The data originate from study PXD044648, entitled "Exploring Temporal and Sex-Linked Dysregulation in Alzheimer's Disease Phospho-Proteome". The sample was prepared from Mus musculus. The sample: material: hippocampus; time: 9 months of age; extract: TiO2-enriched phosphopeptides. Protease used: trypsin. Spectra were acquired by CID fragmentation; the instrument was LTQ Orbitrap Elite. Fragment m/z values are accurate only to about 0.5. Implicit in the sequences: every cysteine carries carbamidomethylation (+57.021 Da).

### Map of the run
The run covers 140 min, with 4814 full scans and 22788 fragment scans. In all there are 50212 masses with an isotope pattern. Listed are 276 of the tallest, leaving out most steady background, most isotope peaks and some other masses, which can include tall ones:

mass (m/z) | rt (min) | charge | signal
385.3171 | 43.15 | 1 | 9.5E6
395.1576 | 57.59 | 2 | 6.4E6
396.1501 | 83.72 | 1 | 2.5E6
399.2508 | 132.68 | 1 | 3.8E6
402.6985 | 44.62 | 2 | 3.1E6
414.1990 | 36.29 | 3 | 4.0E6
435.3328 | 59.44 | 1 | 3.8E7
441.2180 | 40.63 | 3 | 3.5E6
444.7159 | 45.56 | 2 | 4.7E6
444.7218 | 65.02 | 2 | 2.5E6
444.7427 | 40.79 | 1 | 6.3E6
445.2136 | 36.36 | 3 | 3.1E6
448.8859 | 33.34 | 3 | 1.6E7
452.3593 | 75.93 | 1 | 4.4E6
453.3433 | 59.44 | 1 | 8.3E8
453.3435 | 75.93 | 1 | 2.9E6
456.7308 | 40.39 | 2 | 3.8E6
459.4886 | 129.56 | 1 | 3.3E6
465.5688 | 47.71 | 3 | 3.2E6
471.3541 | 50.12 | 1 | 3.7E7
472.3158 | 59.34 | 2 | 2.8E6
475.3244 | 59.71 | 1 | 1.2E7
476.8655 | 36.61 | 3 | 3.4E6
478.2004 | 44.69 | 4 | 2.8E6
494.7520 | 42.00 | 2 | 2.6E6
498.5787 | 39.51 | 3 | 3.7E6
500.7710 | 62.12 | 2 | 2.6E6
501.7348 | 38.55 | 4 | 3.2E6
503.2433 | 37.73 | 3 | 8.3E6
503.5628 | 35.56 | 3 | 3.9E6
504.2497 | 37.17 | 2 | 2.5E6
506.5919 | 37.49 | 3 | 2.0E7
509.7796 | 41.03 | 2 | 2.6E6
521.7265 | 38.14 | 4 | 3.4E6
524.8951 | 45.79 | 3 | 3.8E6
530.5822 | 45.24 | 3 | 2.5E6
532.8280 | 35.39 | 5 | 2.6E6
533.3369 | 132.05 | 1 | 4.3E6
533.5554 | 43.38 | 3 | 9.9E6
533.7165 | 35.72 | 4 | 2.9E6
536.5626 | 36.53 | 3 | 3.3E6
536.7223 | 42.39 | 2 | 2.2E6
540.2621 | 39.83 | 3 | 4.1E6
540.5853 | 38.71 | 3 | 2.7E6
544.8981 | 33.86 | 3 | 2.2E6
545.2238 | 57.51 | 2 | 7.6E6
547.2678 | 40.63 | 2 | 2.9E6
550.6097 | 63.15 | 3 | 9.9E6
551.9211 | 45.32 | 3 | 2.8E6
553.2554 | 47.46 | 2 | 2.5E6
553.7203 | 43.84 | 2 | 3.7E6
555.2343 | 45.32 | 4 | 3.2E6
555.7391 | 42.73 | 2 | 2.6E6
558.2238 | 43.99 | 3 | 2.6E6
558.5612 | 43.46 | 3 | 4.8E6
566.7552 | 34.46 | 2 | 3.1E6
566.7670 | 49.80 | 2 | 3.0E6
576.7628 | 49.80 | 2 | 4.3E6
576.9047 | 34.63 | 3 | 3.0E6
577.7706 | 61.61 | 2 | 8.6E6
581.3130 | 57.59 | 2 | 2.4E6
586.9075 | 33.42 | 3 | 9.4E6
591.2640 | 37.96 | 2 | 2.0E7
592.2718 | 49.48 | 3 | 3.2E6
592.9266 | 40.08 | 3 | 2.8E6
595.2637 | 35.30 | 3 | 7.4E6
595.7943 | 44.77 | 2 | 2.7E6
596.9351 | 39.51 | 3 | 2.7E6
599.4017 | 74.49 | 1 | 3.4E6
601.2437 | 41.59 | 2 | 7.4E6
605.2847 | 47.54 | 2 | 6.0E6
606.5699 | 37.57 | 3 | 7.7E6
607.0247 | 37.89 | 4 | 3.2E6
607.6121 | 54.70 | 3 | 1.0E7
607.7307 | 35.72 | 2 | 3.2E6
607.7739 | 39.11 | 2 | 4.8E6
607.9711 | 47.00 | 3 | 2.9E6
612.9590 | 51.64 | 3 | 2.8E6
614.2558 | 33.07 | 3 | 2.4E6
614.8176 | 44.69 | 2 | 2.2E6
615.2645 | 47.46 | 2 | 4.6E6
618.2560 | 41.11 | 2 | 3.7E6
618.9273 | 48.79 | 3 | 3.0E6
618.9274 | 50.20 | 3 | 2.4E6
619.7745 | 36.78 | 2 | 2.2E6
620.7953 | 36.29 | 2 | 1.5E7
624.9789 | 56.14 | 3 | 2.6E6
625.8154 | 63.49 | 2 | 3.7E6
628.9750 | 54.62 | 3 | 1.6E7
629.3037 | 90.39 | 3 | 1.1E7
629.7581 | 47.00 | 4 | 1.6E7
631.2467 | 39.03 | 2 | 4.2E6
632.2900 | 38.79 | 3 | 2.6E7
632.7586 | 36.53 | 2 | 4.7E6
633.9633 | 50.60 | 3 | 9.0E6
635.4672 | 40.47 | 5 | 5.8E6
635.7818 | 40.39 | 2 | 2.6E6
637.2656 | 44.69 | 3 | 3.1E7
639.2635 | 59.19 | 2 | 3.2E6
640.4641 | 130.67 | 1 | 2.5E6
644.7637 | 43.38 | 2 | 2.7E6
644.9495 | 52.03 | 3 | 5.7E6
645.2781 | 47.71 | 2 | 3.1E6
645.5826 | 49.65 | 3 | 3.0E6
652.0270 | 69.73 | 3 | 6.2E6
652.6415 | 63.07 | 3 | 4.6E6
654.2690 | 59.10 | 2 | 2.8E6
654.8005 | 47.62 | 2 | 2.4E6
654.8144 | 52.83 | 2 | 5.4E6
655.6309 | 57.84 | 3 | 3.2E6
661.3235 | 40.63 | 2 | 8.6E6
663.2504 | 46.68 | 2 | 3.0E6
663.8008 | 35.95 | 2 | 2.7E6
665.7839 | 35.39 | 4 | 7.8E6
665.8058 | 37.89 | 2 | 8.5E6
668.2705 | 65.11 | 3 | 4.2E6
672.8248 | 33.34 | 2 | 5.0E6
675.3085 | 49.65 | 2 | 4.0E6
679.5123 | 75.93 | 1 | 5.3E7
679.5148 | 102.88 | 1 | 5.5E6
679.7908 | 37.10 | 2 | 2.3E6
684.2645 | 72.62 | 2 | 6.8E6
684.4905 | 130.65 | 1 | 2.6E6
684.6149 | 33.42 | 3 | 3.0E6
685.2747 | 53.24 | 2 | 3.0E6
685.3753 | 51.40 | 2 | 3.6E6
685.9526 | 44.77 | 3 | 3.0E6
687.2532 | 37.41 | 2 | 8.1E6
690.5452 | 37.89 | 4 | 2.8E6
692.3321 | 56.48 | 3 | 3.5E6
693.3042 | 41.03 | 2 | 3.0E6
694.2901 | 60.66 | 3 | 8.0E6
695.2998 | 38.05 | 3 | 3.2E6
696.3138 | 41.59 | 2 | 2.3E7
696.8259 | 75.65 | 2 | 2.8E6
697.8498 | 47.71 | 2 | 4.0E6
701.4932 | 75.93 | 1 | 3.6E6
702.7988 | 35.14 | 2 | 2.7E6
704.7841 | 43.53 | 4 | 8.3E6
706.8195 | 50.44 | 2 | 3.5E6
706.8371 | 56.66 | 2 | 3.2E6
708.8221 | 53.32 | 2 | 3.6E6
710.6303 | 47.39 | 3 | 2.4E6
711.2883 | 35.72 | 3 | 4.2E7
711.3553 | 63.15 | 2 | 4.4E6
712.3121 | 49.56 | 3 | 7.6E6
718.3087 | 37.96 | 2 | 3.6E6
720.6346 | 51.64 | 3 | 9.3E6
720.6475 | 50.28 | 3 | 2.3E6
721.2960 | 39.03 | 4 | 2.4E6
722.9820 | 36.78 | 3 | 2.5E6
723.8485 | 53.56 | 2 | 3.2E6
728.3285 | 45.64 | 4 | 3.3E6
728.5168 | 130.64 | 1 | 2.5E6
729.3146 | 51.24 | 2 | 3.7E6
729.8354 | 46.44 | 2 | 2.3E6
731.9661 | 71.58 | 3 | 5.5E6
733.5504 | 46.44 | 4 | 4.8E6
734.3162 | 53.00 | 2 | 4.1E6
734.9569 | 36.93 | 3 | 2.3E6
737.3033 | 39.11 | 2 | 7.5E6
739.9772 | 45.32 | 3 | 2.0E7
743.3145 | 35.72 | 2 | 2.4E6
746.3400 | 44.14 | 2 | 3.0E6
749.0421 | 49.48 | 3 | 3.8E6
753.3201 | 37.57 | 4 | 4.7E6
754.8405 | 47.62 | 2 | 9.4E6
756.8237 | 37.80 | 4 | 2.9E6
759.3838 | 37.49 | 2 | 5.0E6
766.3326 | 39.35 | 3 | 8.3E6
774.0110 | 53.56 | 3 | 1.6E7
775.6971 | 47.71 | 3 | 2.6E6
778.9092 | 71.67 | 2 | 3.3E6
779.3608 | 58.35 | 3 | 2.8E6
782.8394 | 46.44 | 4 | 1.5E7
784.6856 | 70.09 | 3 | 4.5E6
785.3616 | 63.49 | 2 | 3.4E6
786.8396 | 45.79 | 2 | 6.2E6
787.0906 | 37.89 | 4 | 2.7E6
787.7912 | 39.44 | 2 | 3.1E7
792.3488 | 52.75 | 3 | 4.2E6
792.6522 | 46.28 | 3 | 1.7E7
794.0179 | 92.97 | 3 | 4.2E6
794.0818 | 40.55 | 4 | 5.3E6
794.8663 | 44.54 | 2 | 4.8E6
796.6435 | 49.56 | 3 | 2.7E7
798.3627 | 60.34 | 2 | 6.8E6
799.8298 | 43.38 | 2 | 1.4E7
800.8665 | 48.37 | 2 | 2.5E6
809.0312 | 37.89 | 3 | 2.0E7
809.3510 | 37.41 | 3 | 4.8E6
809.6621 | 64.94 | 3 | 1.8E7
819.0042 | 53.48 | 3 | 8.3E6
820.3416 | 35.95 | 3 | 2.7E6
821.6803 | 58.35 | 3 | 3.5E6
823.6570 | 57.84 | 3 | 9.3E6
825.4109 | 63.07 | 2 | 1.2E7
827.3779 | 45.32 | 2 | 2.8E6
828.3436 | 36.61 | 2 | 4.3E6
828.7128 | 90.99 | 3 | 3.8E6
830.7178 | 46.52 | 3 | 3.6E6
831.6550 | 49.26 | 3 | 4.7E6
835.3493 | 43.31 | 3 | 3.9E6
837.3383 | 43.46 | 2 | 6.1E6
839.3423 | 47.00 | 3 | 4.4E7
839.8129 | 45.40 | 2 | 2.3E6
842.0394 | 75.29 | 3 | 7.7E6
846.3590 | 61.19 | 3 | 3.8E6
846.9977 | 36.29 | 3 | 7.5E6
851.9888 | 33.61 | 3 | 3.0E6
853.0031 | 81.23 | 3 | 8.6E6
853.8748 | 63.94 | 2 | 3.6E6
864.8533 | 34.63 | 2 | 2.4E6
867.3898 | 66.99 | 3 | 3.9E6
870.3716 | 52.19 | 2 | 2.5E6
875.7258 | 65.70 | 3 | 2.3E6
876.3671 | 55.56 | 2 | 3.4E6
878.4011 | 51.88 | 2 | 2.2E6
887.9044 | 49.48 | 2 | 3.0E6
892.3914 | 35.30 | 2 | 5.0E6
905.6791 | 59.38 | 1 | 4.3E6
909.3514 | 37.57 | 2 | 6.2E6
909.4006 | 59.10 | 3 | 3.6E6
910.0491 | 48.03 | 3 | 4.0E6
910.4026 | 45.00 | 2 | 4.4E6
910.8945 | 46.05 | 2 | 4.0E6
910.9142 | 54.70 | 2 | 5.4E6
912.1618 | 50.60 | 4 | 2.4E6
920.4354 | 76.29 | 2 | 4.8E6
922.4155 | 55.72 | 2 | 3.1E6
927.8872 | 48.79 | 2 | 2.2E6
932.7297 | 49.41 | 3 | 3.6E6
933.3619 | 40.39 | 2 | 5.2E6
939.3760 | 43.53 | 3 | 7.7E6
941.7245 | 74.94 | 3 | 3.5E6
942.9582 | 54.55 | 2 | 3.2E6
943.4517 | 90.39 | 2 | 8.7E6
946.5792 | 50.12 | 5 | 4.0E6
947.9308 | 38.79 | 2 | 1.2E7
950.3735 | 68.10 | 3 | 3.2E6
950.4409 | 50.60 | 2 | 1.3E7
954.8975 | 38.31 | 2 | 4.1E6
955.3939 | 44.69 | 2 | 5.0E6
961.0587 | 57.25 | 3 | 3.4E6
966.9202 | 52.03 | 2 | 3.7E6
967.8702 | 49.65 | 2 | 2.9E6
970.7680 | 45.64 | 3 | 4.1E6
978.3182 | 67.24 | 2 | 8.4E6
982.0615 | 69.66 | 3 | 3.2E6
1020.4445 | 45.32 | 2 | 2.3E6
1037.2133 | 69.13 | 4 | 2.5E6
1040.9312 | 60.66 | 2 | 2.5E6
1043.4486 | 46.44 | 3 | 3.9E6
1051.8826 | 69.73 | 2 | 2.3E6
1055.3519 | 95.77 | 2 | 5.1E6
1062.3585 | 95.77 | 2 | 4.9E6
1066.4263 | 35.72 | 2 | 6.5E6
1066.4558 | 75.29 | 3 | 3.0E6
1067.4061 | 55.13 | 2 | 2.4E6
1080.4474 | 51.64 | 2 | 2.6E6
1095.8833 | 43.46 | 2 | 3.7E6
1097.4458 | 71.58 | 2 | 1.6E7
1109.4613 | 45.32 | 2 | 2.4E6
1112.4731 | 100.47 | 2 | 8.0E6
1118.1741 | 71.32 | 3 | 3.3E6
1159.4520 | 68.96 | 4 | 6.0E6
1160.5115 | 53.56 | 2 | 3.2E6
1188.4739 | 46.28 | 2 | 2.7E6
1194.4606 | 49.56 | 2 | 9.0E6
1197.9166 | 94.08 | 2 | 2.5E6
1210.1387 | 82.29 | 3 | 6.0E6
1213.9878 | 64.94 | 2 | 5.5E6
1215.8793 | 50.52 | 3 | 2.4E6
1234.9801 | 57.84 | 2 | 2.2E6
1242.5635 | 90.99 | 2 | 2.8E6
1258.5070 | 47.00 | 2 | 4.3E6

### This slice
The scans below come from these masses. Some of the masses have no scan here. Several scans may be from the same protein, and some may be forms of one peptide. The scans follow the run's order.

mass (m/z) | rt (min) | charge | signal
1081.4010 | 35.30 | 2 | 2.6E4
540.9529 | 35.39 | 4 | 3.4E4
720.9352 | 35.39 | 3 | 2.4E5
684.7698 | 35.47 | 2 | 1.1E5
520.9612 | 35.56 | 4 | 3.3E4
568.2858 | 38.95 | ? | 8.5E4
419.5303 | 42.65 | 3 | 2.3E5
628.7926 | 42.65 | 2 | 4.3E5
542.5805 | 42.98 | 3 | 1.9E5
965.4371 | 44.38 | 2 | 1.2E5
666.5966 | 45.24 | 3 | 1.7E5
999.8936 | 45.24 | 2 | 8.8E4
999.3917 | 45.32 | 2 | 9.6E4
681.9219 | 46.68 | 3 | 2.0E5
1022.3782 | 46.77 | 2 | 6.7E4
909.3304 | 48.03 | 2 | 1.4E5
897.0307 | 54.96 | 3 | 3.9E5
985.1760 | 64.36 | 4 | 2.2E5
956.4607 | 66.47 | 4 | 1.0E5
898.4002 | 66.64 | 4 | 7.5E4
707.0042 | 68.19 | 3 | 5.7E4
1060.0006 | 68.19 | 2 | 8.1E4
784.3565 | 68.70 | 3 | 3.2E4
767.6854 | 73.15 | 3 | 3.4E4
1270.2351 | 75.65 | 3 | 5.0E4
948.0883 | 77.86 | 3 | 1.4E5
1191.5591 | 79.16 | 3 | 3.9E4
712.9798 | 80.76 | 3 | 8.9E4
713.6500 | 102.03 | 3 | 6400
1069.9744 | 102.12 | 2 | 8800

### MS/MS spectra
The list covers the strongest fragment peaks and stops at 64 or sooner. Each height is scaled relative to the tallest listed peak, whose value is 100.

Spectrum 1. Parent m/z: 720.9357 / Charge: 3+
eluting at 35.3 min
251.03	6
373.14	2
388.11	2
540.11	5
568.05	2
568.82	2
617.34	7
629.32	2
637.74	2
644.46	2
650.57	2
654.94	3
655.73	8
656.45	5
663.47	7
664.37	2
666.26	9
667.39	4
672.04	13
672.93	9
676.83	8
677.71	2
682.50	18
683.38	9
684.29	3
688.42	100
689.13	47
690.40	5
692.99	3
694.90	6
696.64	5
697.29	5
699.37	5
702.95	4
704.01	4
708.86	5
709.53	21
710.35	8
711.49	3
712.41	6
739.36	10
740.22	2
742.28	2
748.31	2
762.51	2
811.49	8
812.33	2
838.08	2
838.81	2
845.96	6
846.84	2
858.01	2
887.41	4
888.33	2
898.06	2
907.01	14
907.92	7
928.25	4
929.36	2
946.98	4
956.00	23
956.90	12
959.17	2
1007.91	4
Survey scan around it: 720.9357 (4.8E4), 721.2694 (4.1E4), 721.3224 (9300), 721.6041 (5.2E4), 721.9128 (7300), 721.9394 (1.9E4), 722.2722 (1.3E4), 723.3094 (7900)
Interpretation: LHHYDERS[Phospho]DGESDS[Phospho]PEK [secure]
Source protein: Amyloid-beta A4 precursor protein-binding family A member 1 (Apba1, B2RUJ5)
Assigned peaks: y(3) at 373.14 | y(4) at 540.11 | y(6) at 742.28 | y(8) at 928.25 | y(12)^2 at 748.31 | y(14)^2 at 887.41 | y(15)^2 at 956.00 | b(2) at 251.03 | b(5) at 666.26 | b(9)^2 at 617.34 | b(13)^2 at 811.49 | b(16)^2 at 1007.91 | y(12)-H3PO4^2 at 699.37 | y(12)-H2O^2 at 739.36 | y(15)-H3PO4^2 at 907.01 | b(14)-H3PO4^2 at 845.96 | b(16)-H3PO4^2 at 959.17 | parent-H3PO4^3 at 688.42 | b(5) iso1 at 667.39 | y(8) iso1 at 929.36

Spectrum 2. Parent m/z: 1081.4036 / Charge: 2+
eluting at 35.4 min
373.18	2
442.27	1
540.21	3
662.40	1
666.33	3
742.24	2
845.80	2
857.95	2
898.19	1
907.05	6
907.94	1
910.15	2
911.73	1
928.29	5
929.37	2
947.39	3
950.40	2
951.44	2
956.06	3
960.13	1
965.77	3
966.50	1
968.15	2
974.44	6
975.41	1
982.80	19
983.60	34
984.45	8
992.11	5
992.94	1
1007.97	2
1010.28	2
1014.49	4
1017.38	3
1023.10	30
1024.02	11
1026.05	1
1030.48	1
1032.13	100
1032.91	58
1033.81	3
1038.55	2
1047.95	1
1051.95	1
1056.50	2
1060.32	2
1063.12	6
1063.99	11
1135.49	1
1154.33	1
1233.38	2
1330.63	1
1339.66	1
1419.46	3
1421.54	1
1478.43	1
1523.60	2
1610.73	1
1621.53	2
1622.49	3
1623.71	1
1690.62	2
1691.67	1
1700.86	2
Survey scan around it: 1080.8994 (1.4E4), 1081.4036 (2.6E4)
Interpretation: LHHYDERS[Phospho]DGESDS[Phospho]PEK selected as M+1 [probable]
Source protein: Amyloid-beta A4 precursor protein-binding family A member 1 (Apba1, B2RUJ5)
Assigned peaks: y(3) at 373.18 | y(4) at 540.21 | y(8) at 928.29 | y(15)^2 at 956.06 | b(5) at 666.33 | b(9) at 1233.38 | b(11) at 1419.46 | b(13) at 1621.53 | b(16)^2 at 1007.97 | y(4)-H3PO4 at 442.27 | y(15)-H3PO4^2 at 907.05 | b(9)-H3PO4 at 1135.49 | b(13)-H3PO4 at 1523.60 | b(14)-H3PO4 at 1690.62 | parent-H3PO4^2 at 1032.13 | y(8) iso1 at 929.37 | b(14)-H3PO4 iso1 at 1691.67

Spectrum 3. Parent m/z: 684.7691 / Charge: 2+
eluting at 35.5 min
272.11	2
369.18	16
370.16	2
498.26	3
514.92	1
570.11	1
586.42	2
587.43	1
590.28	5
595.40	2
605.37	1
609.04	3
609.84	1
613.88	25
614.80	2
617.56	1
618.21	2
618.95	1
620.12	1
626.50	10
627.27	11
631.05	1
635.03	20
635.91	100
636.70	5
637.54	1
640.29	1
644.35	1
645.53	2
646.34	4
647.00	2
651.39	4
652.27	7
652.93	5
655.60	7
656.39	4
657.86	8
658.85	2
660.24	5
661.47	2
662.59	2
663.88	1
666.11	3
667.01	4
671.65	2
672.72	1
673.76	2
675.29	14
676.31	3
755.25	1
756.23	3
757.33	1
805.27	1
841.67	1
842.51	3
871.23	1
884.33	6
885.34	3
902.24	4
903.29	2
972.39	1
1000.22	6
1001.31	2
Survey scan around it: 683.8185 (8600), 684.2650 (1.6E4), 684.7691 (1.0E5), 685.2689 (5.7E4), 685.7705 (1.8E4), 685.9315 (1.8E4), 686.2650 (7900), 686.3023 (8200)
Interpretation: TS[Phospho]QSEEEEPPR [uncertain]; or T[Phospho]SQSEEEEPPR [outside chance]; or TSQS[Phospho]EEEEPPR [outside chance]
Source protein: [F-actin]-monooxygenase MICAL3 (Mical3, Q8CJ19)
Assigned peaks, taking the likeliest candidate: y(3) at 369.18 | y(4) at 498.26 | y(5) at 627.27 | y(6) at 756.23 | b(8) at 1000.22 | b(8)-H3PO4 at 902.24 | parent-H3PO4^2 at 635.91 | y(3) iso1 at 370.16 | y(6) iso1 at 757.33 | b(8)-H3PO4 iso1 at 903.29 | b(8) iso1 at 1001.31

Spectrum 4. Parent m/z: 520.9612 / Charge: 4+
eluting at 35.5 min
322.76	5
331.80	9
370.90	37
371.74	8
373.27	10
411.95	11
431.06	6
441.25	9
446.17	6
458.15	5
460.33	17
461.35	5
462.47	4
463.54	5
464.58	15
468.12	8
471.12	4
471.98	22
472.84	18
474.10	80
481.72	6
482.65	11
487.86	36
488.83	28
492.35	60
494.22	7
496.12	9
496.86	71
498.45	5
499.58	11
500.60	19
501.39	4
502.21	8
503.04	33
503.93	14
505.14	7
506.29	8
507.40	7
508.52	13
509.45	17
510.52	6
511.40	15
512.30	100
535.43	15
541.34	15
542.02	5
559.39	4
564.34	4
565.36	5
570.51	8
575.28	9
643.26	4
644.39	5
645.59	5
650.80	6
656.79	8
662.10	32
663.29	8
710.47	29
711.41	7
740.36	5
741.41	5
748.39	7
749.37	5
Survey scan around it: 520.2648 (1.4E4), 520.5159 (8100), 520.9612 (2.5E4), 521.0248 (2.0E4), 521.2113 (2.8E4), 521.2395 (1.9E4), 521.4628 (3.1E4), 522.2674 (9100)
Interpretation: LHHY[Phospho]DERSDGESDSPEK [uncertain]; or LHHYDERS[Phospho]DGESDSPEK [outside chance]; or LHHYDERSDGES[Phospho]DSPEK [outside chance]
Source protein: Amyloid-beta A4 precursor protein-binding family A member 1 (Apba1, B2RUJ5)
Assigned peaks, taking the likeliest candidate: y(3) at 373.27 | y(4) at 460.33 | y(5) at 575.28 | y(6) at 662.10 | y(6)^2 at 331.80 | y(9)^2 at 482.65 | b(11)^2 at 710.47 | b(11)^3 at 474.10 | b(12)^3 at 503.04 | y(4) iso1 at 461.35 | y(6) iso1 at 663.29

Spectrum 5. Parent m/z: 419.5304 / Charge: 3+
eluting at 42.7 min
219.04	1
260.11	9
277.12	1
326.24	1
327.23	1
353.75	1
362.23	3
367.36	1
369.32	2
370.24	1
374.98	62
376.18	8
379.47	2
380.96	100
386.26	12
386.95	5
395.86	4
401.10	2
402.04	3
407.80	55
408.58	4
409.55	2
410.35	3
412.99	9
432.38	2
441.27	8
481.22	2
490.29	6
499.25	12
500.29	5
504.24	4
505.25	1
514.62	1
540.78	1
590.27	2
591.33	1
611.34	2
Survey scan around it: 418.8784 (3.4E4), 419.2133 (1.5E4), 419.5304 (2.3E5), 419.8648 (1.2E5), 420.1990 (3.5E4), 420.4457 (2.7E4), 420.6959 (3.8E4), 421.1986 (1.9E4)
Interpretation: EQKLS[Phospho]TDDLK [probable]
Source protein: Sodium channel regulatory subunit beta-2 (Scn2b, Q56A07)
Assigned peaks: y(2) at 260.11 | y(3) at 374.98 | b(3) at 386.26 | b(4) or b(8)^2 at 499.25 | y(3) iso1 at 376.18

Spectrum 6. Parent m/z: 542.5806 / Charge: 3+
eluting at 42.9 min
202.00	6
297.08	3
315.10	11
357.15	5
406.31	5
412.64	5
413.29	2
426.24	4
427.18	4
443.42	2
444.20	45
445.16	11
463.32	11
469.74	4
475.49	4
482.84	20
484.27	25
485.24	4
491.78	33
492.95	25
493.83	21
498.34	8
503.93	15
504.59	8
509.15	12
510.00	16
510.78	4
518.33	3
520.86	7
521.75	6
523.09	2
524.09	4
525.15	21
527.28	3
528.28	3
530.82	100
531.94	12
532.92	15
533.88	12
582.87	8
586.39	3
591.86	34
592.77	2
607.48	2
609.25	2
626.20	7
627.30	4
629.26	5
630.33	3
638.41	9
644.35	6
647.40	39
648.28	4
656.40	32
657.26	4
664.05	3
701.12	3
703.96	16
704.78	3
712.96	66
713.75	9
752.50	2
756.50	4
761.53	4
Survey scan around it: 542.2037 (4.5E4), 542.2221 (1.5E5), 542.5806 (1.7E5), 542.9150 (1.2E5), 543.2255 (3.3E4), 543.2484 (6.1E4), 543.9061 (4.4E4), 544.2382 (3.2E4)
Interpretation: NSLETVGTPDS[Phospho]GRGR [favoured]; or NSLETVGT[Phospho]PDSGRGR [outside chance]
Source protein: Synaptotagmin-7 (Syt7, Q9R0N7)
Assigned peaks, taking the likeliest candidate: y(7)^2 at 412.64 | y(8)^2 at 463.32 | y(9)^2 at 491.78 | y(11)^2 at 591.86 | y(12)^2 at 656.40 | y(13)^2 at 712.96 | b(2) at 202.00 | b(3) at 315.10 | b(4) at 444.20 | b(6) at 644.35 | y(6)-H3PO4 at 629.26 | y(9)-H2O^2 at 482.84 | y(12)-H2O^2 at 647.40 | y(13)-H2O^2 at 703.96 | parent-H3PO4^3 at 510.00 | y(6)-H3PO4 iso1 at 630.33

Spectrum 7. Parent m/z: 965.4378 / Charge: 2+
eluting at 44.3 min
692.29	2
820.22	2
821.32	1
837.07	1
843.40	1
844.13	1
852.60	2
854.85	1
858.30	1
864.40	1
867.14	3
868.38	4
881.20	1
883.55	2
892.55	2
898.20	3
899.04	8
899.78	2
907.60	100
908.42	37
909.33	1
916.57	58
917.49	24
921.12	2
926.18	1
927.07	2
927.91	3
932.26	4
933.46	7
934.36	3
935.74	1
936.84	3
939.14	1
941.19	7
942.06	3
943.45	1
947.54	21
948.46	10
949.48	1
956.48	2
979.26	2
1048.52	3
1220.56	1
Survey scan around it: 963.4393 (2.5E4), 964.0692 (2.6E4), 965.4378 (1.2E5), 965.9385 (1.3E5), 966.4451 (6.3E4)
Interpretation: EQKLS[Phospho]TDDLKTEEEGK [favoured]; or EQKLST[Phospho]DDLKTEEEGK [outside chance]
Source protein: Sodium channel regulatory subunit beta-2 (Scn2b, Q56A07)
Assigned peaks, taking the likeliest candidate: y(6) at 692.29 | y(8) at 933.46 | y(9) at 1048.52 | parent-H3PO4^2 at 916.57 | parent-H2O^2 at 956.48 | y(8) iso1 at 934.36

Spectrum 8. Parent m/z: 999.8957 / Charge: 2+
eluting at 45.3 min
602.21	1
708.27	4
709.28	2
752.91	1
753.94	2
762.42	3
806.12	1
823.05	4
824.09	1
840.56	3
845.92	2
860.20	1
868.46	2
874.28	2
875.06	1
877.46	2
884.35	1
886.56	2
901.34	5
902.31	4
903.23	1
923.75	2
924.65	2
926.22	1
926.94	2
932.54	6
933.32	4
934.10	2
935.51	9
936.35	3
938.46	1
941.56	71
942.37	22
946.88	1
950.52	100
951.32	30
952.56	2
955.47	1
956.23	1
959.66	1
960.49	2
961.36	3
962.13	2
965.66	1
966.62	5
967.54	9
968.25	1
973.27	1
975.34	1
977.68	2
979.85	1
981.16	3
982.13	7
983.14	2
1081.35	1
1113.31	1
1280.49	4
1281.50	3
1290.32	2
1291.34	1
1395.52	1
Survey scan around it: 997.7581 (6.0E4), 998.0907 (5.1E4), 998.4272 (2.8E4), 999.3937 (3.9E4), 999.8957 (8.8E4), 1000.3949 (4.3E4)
Interpretation: GYSS[Phospho]QDAEEQDREFEK selected as M+1 [uncertain]; or GYS[Phospho]SQDAEEQDREFEK selected as M+1 [outside chance]
Source protein: 182 kDa tankyrase-1-binding protein (Tnks1bp1, P58871)
Assigned peaks, taking the likeliest candidate: y(5) at 708.27 | y(10) at 1280.49 | y(12)^2 at 762.42 | b(8)-NH3 at 901.34 | b(15)-H3PO4^2 at 877.46 | parent-H3PO4^2 at 950.52 | y(5) iso1 at 709.28 | y(10) iso1 at 1281.50

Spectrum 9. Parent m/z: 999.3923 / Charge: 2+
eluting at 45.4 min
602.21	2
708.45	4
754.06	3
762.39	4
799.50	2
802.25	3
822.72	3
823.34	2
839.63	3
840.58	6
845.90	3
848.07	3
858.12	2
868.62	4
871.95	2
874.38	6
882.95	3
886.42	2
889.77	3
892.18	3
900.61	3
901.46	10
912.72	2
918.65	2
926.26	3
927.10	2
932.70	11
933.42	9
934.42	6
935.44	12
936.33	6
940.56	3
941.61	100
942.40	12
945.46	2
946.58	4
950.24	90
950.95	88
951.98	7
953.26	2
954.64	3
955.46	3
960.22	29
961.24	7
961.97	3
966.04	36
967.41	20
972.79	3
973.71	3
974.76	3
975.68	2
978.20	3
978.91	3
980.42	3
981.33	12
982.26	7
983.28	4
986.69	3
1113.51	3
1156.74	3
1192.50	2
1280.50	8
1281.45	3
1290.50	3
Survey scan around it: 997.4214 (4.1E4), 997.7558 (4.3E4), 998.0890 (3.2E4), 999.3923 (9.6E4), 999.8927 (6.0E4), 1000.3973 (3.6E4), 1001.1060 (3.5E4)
Interpretation: GYSS[Phospho]QDAEEQDREFEK [probable]; or GYS[Phospho]SQDAEEQDREFEK [outside chance]
Source protein: 182 kDa tankyrase-1-binding protein (Tnks1bp1, P58871)
Assigned peaks, taking the likeliest candidate: y(5) at 708.45 | y(6) at 823.34 | y(10) at 1280.50 | b(11) at 1290.50 | y(7)-H2O at 933.42 | parent-H3PO4^2 at 950.24 | y(10) iso1 at 1281.45

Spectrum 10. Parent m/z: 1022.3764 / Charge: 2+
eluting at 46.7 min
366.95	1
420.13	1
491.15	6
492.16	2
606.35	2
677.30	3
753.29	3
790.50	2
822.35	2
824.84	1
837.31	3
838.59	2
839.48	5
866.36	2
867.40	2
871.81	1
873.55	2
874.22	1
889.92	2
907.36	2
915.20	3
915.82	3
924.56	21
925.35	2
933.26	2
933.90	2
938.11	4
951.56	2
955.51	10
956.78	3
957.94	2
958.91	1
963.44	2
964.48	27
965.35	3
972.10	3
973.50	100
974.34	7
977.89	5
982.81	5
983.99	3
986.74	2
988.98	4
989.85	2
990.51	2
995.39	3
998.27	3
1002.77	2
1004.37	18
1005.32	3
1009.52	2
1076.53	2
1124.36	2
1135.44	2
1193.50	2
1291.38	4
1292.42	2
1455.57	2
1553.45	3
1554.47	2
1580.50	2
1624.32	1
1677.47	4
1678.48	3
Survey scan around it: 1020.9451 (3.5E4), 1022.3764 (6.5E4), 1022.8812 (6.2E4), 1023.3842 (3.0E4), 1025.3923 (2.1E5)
Interpretation: AKS[Phospho]PSSDS[Phospho]WTCADASTGR [probable]
Source protein: ADP-ribosylation factor GTPase-activating protein 1 (Arfgap1, Q9EPJ9)
Assigned peaks: y(4) at 420.13 | y(5) at 491.15 | y(6) at 606.35 | y(7) at 677.30 | y(8) at 837.31 | y(11) at 1291.38 | y(15) at 1677.47 | y(17)^2 at 986.74 | b(7) at 753.29 | b(13) at 1553.45 | y(11)-H3PO4 at 1193.50 | y(17)-H2O^2 at 977.89 | b(8)-H3PO4 at 822.35 | parent-H3PO4^2 at 973.50 | y(5) iso1 at 492.16 | y(11) iso1 at 1292.42 | b(13) iso1 at 1554.47 | y(15) iso1 at 1678.48

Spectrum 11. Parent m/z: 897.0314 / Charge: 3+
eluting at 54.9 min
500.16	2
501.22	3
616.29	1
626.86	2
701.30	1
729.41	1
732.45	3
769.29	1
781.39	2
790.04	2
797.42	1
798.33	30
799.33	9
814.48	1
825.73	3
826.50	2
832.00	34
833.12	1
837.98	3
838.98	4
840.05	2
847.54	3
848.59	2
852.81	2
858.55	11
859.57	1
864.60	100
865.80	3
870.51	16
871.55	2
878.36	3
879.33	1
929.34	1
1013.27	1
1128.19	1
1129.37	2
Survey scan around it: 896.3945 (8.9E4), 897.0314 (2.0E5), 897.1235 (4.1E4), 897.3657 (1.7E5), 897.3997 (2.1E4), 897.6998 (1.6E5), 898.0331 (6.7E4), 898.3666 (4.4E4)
Interpretation: TGES[Phospho]ARSEDDAAS[Phospho]GEHDIQIEGVR [outside chance]; or T[Phospho]GESARSEDDAAS[Phospho]GEHDIQIEGVR [outside chance]; or TGESARS[Phospho]EDDAAS[Phospho]GEHDIQIEGVR [outside chance]
Source protein: Synaptic vesicle 2-related protein (Svop, Q8BFT9)
Assigned peaks, taking the likeliest candidate: y(14)-H3PO4^2 at 732.45 | y(16)-H3PO4^2 at 847.54 | b(16)-H3PO4^2 at 832.00 | a(8) at 870.51 | parent-H3PO4^3 at 864.60

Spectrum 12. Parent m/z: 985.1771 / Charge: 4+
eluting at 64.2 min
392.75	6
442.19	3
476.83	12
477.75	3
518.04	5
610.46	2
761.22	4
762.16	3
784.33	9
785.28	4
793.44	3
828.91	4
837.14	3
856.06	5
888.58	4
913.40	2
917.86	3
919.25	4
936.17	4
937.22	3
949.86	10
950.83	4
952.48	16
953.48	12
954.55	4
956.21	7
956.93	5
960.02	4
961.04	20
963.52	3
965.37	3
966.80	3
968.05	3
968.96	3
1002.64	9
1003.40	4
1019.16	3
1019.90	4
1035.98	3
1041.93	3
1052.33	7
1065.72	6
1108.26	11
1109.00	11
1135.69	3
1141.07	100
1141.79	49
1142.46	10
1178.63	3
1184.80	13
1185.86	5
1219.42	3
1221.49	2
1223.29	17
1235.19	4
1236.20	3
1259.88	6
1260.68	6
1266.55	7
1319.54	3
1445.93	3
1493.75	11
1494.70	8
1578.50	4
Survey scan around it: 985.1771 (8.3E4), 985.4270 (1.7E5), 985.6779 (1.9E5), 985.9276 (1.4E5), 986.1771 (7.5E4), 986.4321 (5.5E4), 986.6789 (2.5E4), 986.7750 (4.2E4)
Interpretation: AAEDMPEAEQDLERAPT[Phospho]PGGGHPDS[Phospho]PGLPAPAGQQQR [probable]
Source protein: Amyloid-beta A4 precursor protein-binding family A member 1 (Apba1, B2RUJ5)
Assigned peaks: y(7) at 784.33 | y(7)^2 at 392.75 | y(9) at 952.48 | y(9)^2 at 476.83 | y(12)^2 at 610.46 | y(20)^2 at 1002.64 | y(22)^2 at 1141.79 | y(25)^2 at 1319.54 | y(32)^3 at 1141.07 | y(33)^3 at 1184.80 | y(34)^3 at 1223.29 | b(5) at 518.04 | b(14)^2 at 793.44 | b(15)^2 at 828.91 | b(28)^2 at 1493.75 | b(32)^3 or y(32)-H3PO4^3 at 1108.26 | parent-H3PO4^4 at 961.04 | y(7) iso1 at 785.28 | y(9) iso1 at 953.48

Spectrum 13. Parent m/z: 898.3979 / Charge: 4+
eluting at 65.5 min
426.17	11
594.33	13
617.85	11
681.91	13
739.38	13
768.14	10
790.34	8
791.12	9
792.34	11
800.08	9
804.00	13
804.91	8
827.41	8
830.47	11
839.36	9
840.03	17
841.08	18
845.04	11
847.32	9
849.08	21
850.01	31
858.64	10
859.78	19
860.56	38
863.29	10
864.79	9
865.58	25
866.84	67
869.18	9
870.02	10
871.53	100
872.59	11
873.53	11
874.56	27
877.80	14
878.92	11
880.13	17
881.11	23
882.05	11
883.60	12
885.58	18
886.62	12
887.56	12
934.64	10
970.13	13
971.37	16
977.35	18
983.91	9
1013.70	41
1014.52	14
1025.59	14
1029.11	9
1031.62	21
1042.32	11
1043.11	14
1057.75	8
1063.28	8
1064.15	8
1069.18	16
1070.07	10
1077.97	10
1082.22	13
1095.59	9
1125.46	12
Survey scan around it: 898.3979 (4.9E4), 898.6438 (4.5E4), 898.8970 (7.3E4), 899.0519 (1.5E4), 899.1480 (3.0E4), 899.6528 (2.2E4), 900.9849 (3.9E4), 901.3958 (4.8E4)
Interpretation: AQSVLYQSDLDESESCTAEDGATSRPLSS[Phospho]PPGR [favoured]; or AQSVLYQSDLDESESCTAEDGATSRPLS[Phospho]SPPGR [outside chance]
Source protein: Adhesion G protein-coupled receptor L1 (Adgrl1, Q80TR1)
Assigned peaks, taking the likeliest candidate: y(4) at 426.17 | y(16)^2 at 839.36 | y(18)^2 at 970.13 | y(19)^2 at 1013.70 | y(20)^2 at 1077.97 | b(7) at 790.34 | b(19)^2 at 1057.75 | y(8)-H3PO4 at 792.34 | b(8)-NH3 at 860.56

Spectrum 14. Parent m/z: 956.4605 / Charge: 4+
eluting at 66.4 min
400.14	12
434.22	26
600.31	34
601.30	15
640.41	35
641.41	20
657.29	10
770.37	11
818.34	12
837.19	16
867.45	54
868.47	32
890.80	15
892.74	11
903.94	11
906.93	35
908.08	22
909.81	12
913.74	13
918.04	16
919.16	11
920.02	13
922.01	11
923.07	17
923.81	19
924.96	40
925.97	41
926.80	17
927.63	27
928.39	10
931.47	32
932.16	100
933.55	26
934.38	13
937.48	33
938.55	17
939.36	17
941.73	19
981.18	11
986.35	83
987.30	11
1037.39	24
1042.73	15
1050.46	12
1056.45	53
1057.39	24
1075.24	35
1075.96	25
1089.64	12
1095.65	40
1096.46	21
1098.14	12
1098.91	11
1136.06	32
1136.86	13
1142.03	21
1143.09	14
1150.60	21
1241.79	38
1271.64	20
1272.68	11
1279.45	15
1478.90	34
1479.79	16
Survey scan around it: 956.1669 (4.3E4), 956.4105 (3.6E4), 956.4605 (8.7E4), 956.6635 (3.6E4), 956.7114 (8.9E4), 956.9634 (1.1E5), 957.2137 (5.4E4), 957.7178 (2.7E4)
Interpretation: GEGVSQVGPGT[Phospho]PPAPESPRKPIS[Phospho]GVQGNDPGISLPQR [uncertain]; or GEGVSQVGPGT[Phospho]PPAPES[Phospho]PRKPISGVQGNDPGISLPQR [uncertain]
Source protein: 182 kDa tankyrase-1-binding protein (Tnks1bp1, P58871)
Assigned peaks, taking the likeliest candidate: y(3) at 400.14 | y(5) at 600.31 | y(7) at 770.37 | y(8) at 867.45 | y(8)^2 at 434.22 | y(23)^3 at 837.19 | y(30)^3 at 1056.45 | b(7) at 657.29 | b(25)^2 at 1271.64 | b(32)^3 at 1075.24 | y(18)-H3PO4^2 at 923.07 | y(24)-H3PO4^2 at 1241.79 | y(21)^2 or b(34)^3 at 1142.03 | parent-H3PO4^4 at 932.16 | y(5) iso1 at 601.30

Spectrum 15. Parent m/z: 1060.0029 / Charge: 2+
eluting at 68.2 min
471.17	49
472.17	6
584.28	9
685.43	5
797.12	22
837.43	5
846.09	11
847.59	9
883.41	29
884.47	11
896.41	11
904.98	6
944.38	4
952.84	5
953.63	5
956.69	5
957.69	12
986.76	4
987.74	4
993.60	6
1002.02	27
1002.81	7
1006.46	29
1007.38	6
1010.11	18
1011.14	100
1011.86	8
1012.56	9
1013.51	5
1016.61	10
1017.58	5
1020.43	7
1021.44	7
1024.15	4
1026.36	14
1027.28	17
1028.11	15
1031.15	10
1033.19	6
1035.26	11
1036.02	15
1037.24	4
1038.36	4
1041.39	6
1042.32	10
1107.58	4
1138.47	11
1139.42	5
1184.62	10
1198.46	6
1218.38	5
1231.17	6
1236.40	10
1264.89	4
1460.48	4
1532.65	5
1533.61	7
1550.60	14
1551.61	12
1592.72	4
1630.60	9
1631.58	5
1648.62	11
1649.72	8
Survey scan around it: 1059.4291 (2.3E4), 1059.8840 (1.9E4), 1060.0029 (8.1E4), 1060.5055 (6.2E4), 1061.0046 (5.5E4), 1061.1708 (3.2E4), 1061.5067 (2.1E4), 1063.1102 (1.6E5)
Interpretation: VLDTPLS[Phospho]EGDEPTTLPAQR [probable]; or VLDT[Phospho]PLSEGDEPTTLPAQR [outside chance]
Source protein: Spectrin beta chain (Sptb, Q3UGX2)
Assigned peaks, taking the likeliest candidate: y(4) at 471.17 | y(5) at 584.28 | y(6) at 685.43 | y(8) at 883.41 | y(9) at 1012.56 | y(11) at 1184.62 | y(15)^2 at 846.09 | y(16)^2 at 896.41 | b(11) at 1236.40 | b(15) at 1648.62 | y(15)-H3PO4 at 1592.72 | y(16)-H3PO4^2 at 847.59 | y(17)-H3PO4^2 at 904.98 | b(8)-H3PO4 at 837.43 | b(11)-H3PO4 at 1138.47 | b(11)-H2O at 1218.38 | b(15)-H3PO4 at 1550.60 | b(15)-H2O at 1630.60 | y(15)-H3PO4^2 or y(14)^2 at 797.12 | parent-H3PO4^2 at 1011.14 | y(4) iso1 at 472.17 | y(8) iso1 at 884.47 | y(9) iso1 at 1013.51 | b(11)-H3PO4 iso1 at 1139.42 | b(15)-H3PO4 iso1 at 1551.61 | b(15)-H2O iso1 at 1631.58 | b(15) iso1 at 1649.72

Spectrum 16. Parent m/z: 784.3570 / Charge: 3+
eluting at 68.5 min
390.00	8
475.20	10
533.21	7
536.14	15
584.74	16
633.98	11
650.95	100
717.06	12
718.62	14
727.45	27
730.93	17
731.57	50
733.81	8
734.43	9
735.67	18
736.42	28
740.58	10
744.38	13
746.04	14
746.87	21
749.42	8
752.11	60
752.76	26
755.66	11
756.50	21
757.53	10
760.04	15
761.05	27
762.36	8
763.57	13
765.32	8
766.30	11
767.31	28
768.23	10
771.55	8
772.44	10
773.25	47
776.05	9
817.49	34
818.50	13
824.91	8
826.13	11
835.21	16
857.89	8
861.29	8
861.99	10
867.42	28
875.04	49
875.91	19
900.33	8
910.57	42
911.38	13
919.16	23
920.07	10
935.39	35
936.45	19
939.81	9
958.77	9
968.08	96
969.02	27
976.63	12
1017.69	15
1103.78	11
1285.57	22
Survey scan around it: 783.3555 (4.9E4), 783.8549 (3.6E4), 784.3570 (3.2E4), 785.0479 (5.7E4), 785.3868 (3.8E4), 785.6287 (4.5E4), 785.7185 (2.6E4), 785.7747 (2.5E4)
Interpretation: none found

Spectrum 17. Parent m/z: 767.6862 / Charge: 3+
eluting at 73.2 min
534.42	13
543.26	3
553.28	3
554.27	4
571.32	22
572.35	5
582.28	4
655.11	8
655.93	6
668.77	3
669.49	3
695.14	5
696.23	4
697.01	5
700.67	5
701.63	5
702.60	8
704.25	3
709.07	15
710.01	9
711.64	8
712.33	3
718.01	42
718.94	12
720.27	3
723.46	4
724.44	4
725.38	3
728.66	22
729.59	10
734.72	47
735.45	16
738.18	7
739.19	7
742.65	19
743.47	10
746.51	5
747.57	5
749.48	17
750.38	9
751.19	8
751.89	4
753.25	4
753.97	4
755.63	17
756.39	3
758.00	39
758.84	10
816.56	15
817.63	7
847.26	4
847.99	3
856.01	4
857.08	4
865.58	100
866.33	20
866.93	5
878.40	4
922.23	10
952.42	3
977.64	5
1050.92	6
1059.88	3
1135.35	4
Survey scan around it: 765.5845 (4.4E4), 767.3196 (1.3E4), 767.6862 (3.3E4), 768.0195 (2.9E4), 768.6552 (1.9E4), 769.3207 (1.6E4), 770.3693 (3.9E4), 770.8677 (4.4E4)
Interpretation: AEEQLPPLLS[Phospho]PPSPST[Phospho]PHSR selected as M+1 [outside chance]; or AEEQLPPLLS[Phospho]PPS[Phospho]PSTPHSR selected as M+1 [outside chance]; or AEEQLPPLLS[Phospho]PPSPSTPHS[Phospho]R selected as M+1 [outside chance]
Source protein: Myosin phosphatase Rho-interacting protein (Mprip, P97434), if the peptide is right
Assigned peaks, taking the likeliest candidate: y(15)^2 at 865.58 | y(16)^2 at 922.23 | b(5) at 571.32 | b(8) at 878.40 | b(5)-H2O at 553.28 | y(15)-H3PO4^2 or y(14)^2 at 816.56 | parent-H3PO4^3 at 734.72 | b(5) iso1 at 572.35

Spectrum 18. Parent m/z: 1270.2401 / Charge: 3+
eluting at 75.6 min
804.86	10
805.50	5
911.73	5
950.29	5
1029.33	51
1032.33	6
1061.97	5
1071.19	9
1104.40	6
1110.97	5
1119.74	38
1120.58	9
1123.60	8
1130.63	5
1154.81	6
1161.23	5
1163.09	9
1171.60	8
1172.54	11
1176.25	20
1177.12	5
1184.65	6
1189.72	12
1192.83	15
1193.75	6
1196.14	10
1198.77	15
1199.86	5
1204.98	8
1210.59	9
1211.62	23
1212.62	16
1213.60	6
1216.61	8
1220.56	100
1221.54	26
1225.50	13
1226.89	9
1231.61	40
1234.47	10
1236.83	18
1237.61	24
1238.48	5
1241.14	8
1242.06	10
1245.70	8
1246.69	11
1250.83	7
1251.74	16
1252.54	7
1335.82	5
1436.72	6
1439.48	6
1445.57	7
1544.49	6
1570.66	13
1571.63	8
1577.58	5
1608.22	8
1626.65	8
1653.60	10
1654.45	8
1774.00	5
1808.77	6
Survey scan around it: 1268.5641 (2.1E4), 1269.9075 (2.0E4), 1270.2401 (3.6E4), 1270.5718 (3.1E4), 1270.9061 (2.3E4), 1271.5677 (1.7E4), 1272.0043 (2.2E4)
Interpretation: TLGSQSFNTSDSTMLT[Phospho]PPSS[Phospho]PPPPPPPNEEPATLR selected as M+1 [favoured]; or TLGSQSFNTSDSTMLT[Phospho]PPS[Phospho]SPPPPPPPNEEPATLR selected as M+1 [outside chance]
Source protein: [F-actin]-monooxygenase MICAL3 (Mical3, Q8CJ19)
Assigned peaks, taking the likeliest candidate: y(10) at 1123.60 | y(11) at 1220.56 | y(15)^2 at 804.86 | y(19)^2 at 1029.33 | y(20)^2 at 1119.74 | y(21)^2 at 1176.25 | y(24)^2 at 1335.82 | y(26)^2 at 1436.72 | b(12) at 1225.50 | b(15) at 1570.66 | b(30)^2 at 1626.65 | y(22)-H3PO4^2 at 1192.83 | b(14)-H2O at 1439.48 | b(16)-H3PO4 at 1653.60 | b(24)-H3PO4^2 at 1245.70 | y(11) iso1 at 1221.54 | b(15) iso1 at 1571.63 | b(16)-H3PO4 iso1 at 1654.45

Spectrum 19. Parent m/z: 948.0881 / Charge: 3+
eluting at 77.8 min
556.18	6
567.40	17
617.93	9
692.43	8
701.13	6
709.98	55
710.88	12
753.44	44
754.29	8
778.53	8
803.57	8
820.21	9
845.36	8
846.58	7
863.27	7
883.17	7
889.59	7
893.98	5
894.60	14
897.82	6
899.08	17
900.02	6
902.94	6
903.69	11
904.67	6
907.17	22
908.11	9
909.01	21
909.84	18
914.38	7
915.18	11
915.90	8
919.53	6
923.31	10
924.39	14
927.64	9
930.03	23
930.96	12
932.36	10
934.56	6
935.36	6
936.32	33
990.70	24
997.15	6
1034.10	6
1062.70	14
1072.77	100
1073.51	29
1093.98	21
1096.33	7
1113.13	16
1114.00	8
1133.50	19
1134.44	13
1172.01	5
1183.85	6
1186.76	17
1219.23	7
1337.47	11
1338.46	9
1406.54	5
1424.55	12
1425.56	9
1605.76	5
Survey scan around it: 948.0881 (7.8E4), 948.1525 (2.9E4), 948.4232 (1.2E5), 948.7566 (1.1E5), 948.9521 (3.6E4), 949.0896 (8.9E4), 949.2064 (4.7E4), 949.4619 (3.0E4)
Interpretation: GYSYFTGSS[Phospho]PPLSPSTPSESPTFSPGK [probable]
Source protein: Protein bassoon (Bsn, O88737)
Assigned peaks: y(8) at 820.21 | y(11) at 1133.50 | y(11)^2 at 567.40 | y(12)^2 at 617.93 | y(14)^2 at 709.98 | y(15)^2 at 753.44 | y(18)^2 at 907.17 | y(19)^2 at 990.70 | y(20)^2 at 1034.10 | y(21)^2 at 1062.70 | y(22)^2 at 1113.13 | y(23)^2 at 1186.76 | b(8) at 863.27 | b(12) at 1337.47 | b(13) at 1424.55 | b(17)^2 at 903.69 | b(8)-H2O at 845.36 | b(13)-H2O at 1406.54 | b(9)-H3PO4 or y(9)-NH3 at 932.36 | parent-H3PO4^3 at 915.90 | y(11) iso1 at 1134.44 | b(12) iso1 at 1338.46 | b(13) iso1 at 1425.56

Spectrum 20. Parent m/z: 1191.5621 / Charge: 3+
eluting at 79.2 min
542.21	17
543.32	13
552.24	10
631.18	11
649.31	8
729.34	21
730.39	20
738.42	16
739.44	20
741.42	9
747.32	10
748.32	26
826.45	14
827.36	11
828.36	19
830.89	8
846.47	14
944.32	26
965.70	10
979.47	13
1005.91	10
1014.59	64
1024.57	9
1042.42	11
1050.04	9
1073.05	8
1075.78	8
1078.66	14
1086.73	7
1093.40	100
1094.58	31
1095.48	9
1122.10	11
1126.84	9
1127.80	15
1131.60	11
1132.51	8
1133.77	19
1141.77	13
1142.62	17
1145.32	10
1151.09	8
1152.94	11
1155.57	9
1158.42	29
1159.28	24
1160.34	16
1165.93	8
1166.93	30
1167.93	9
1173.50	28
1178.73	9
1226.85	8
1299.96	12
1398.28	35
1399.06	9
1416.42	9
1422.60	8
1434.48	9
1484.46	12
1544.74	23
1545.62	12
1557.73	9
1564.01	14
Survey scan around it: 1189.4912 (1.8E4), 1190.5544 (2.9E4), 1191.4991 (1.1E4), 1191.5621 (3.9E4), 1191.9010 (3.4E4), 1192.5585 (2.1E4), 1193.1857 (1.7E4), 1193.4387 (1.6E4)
Interpretation: SSPGLYTAPVQDSLQPTAVS[Phospho]PTYSSDISPVSPSR selected as M+1 [favoured]; or SSPGLYTAPVQDSLQPTAVSPTY[Phospho]SSDISPVSPSR selected as M+1 [outside chance]
Source protein: Synaptopodin (Synpo, Q8CC35), if the peptide is right
Assigned peaks, taking the likeliest candidate: y(7) at 729.34 | y(11) at 1131.60 | y(19)^2 at 1014.59 | y(20)^2 at 1078.66 | y(22)^2 at 1178.73 | y(26)^2 at 1398.28 | y(28)^2 at 1484.46 | b(15) at 1544.74 | b(27)^2 at 1422.60 | b(30)^2 at 1564.01 | a(9) at 846.47 | y(19)-H3PO4^2 or y(18)^2 at 965.70 | y(11) iso1 at 1132.51 | b(15) iso1 at 1545.62

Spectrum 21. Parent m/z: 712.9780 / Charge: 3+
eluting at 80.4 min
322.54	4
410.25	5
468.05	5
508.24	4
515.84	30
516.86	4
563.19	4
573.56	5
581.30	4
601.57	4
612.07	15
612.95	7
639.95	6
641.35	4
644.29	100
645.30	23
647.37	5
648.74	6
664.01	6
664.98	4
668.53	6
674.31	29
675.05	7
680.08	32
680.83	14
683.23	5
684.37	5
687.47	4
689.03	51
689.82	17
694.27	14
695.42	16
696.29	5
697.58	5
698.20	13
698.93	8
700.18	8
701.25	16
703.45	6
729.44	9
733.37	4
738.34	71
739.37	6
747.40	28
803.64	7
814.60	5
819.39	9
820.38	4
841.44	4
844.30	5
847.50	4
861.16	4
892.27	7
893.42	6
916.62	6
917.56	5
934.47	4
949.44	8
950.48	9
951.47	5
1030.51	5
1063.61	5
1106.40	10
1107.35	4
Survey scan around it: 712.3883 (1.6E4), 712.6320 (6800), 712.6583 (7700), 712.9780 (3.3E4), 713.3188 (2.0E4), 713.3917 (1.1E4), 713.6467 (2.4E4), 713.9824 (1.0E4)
Interpretation: QLS[Phospho]FSEDSDLSSDDILER selected as M+1 [outside chance]; or QLSFSEDS[Phospho]DLSSDDILER selected as M+1 [outside chance]
Source protein: [F-actin]-monooxygenase MICAL3 (Mical3, Q8CJ19), if the peptide is right
Assigned peaks, taking the likeliest candidate: y(7) at 847.50 | y(8) at 934.47 | y(13)^2 at 747.40 | b(12)^2 at 689.03 | y(13)-H2O^2 at 738.34 | b(12)-H3PO4^2 at 639.95 | parent-H3PO4^3 at 680.08

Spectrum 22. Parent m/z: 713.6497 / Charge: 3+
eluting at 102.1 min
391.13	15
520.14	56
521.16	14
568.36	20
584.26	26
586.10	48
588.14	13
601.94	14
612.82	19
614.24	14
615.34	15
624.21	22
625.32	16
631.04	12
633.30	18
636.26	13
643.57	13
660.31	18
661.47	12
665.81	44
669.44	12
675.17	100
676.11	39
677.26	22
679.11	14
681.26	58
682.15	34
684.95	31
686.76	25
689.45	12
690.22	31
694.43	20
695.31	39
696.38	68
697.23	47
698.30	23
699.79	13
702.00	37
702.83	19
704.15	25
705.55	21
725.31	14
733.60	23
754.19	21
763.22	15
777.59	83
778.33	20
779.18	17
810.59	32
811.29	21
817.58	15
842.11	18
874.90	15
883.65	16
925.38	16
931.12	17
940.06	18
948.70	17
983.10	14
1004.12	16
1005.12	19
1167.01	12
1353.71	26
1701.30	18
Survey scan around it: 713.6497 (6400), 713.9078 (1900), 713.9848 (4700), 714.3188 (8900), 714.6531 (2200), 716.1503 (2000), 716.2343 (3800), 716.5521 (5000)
Interpretation: DLDLEPLS[Phospho]DLEEGLEESR [probable]
Source protein: Lysine-specific demethylase 5A (Kdm5a, Q3UXZ9)
Assigned peaks: y(3) at 391.13 | y(4) at 520.14 | y(5) at 633.30 | y(6) at 690.22 | y(13)^2 at 777.59 | y(14)^2 at 842.11 | b(5) at 586.10 | b(12)^2 at 725.31 | b(13)^2 at 754.19 | b(14)^2 at 810.59 | b(15)^2 at 874.90 | b(17)^2 at 983.10 | b(7)-H2O at 778.33 | parent-H3PO4^3 at 681.26 | y(4) iso1 at 521.16

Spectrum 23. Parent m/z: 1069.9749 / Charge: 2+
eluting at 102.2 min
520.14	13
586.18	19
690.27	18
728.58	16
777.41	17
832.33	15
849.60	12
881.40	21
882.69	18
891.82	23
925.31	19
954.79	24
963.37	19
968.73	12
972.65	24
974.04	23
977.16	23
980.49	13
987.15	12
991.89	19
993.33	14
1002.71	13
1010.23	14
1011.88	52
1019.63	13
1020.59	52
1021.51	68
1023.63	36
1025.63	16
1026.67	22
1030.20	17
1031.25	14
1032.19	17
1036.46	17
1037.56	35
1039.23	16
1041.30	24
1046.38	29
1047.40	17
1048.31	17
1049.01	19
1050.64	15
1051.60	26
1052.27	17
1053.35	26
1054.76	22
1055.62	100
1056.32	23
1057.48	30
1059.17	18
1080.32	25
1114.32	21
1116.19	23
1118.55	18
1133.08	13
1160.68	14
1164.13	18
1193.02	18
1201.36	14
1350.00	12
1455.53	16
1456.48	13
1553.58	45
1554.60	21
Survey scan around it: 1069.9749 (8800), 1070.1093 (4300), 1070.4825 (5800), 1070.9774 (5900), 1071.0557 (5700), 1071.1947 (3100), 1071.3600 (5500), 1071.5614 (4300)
The same neutral mass as scan 22, in a different charge state and at about the same time. Shared peaks include scan 22's b(5), y(4), y(6) and y(13)^2.
Interpretation: DLDLEPLS[Phospho]DLEEGLEESR [probable]
Source protein: Lysine-specific demethylase 5A (Kdm5a, Q3UXZ9)
Assigned peaks: y(4) at 520.14 | y(6) at 690.27 | y(13) at 1553.58 | y(13)^2 at 777.41 | b(5) at 586.18 | b(8) at 963.37 | b(9)-H3PO4 at 980.49 | parent-H3PO4^2 at 1020.59 | y(13) iso1 at 1554.60

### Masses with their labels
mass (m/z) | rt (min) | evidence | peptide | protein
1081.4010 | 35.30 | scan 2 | LHHYDERS[Phospho]DGESDS[Phospho]PEK selected as M+1 | Apba1
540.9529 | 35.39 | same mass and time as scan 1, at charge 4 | LHHYDERS[Phospho]DGESDS[Phospho]PEK | Apba1
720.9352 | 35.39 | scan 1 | LHHYDERS[Phospho]DGESDS[Phospho]PEK | Apba1
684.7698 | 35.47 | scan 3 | TS[Phospho]QSEEEEPPR (site uncertain) | Mical3
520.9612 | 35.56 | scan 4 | LHHY[Phospho]DERSDGESDSPEK (site uncertain) | Apba1
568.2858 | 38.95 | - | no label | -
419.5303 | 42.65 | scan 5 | EQKLS[Phospho]TDDLK | Scn2b
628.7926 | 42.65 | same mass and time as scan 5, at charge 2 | EQKLS[Phospho]TDDLK | Scn2b
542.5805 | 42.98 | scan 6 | NSLETVGTPDS[Phospho]GRGR (site uncertain) | Syt7
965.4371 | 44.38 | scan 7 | EQKLS[Phospho]TDDLKTEEEGK (site uncertain) | Scn2b
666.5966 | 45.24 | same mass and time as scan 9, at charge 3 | GYSS[Phospho]QDAEEQDREFEK (site uncertain) | Tnks1bp1
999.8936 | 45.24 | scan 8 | GYSS[Phospho]QDAEEQDREFEK selected as M+1 (site uncertain) | Tnks1bp1
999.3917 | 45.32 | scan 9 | GYSS[Phospho]QDAEEQDREFEK (site uncertain) | Tnks1bp1
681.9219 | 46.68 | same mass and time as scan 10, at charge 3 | AKS[Phospho]PSSDS[Phospho]WTCADASTGR | Arfgap1
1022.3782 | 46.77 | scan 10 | AKS[Phospho]PSSDS[Phospho]WTCADASTGR | Arfgap1
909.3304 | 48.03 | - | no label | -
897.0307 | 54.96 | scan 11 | TGES[Phospho]ARSEDDAAS[Phospho]GEHDIQIEGVR (site uncertain) | Svop
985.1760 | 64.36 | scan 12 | AAEDMPEAEQDLERAPT[Phospho]PGGGHPDS[Phospho]PGLPAPAGQQQR | Apba1
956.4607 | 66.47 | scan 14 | GEGVSQVGPGT[Phospho]PPAPESPRKPIS[Phospho]GVQGNDPGISLPQR (site uncertain) | Tnks1bp1
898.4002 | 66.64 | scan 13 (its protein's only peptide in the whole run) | AQSVLYQSDLDESESCTAEDGATSRPLSS[Phospho]PPGR (site uncertain) | Adgrl1 (rests on one peptide)
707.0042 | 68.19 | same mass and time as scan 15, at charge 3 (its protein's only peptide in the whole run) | VLDTPLS[Phospho]EGDEPTTLPAQR (site uncertain) | Sptb (rests on one peptide)
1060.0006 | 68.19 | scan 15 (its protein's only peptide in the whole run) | VLDTPLS[Phospho]EGDEPTTLPAQR (site uncertain) | Sptb (rests on one peptide)
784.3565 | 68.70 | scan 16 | no label | -
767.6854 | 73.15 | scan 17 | AEEQLPPLLS[Phospho]PPSPST[Phospho]PHSR selected as M+1 (only a guess) | Mprip, if the peptide is right
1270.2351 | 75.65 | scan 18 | TLGSQSFNTSDSTMLT[Phospho]PPSS[Phospho]PPPPPPPNEEPATLR selected as M+1 (site uncertain) | Mical3
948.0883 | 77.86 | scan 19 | GYSYFTGSS[Phospho]PPLSPSTPSESPTFSPGK | Bsn
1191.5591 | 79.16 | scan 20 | SSPGLYTAPVQDSLQPTAVS[Phospho]PTYSSDISPVSPSR selected as M+1 (uncertain) | Synpo, if the peptide is right
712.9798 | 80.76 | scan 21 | QLS[Phospho]FSEDSDLSSDDILER selected as M+1 (only a guess) | Mical3, if the peptide is right
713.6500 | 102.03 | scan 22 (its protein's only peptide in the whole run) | DLDLEPLS[Phospho]DLEEGLEESR | Kdm5a (rests on one peptide)
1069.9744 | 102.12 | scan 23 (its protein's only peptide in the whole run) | DLDLEPLS[Phospho]DLEEGLEESR | Kdm5a (rests on one peptide)

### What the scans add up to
- Scans 1, 2, 4 and 12: 2 peptides of Amyloid-beta A4 precursor protein-binding family A member 1 (Apba1, B2RUJ5). These scans cover residues 239-255 and 293-329 of its 842 residues.
- Scans 3 and 18: 2 peptides of [F-actin]-monooxygenase MICAL3 (Mical3, Q8CJ19). These scans cover residues 684-694 and 1437-1471 of its 1993 residues. Scan 21 may belong here too.
- Scans 5 and 7: 2 peptides of Sodium channel regulatory subunit beta-2 (Scn2b, Q56A07). These scans cover residues 188-203 of its 215 residues.
- Scans 8, 9 and 14: 2 peptides of 182 kDa tankyrase-1-binding protein (Tnks1bp1, P58871). These scans cover residues 523-559 and 909-924 of its 1720 residues.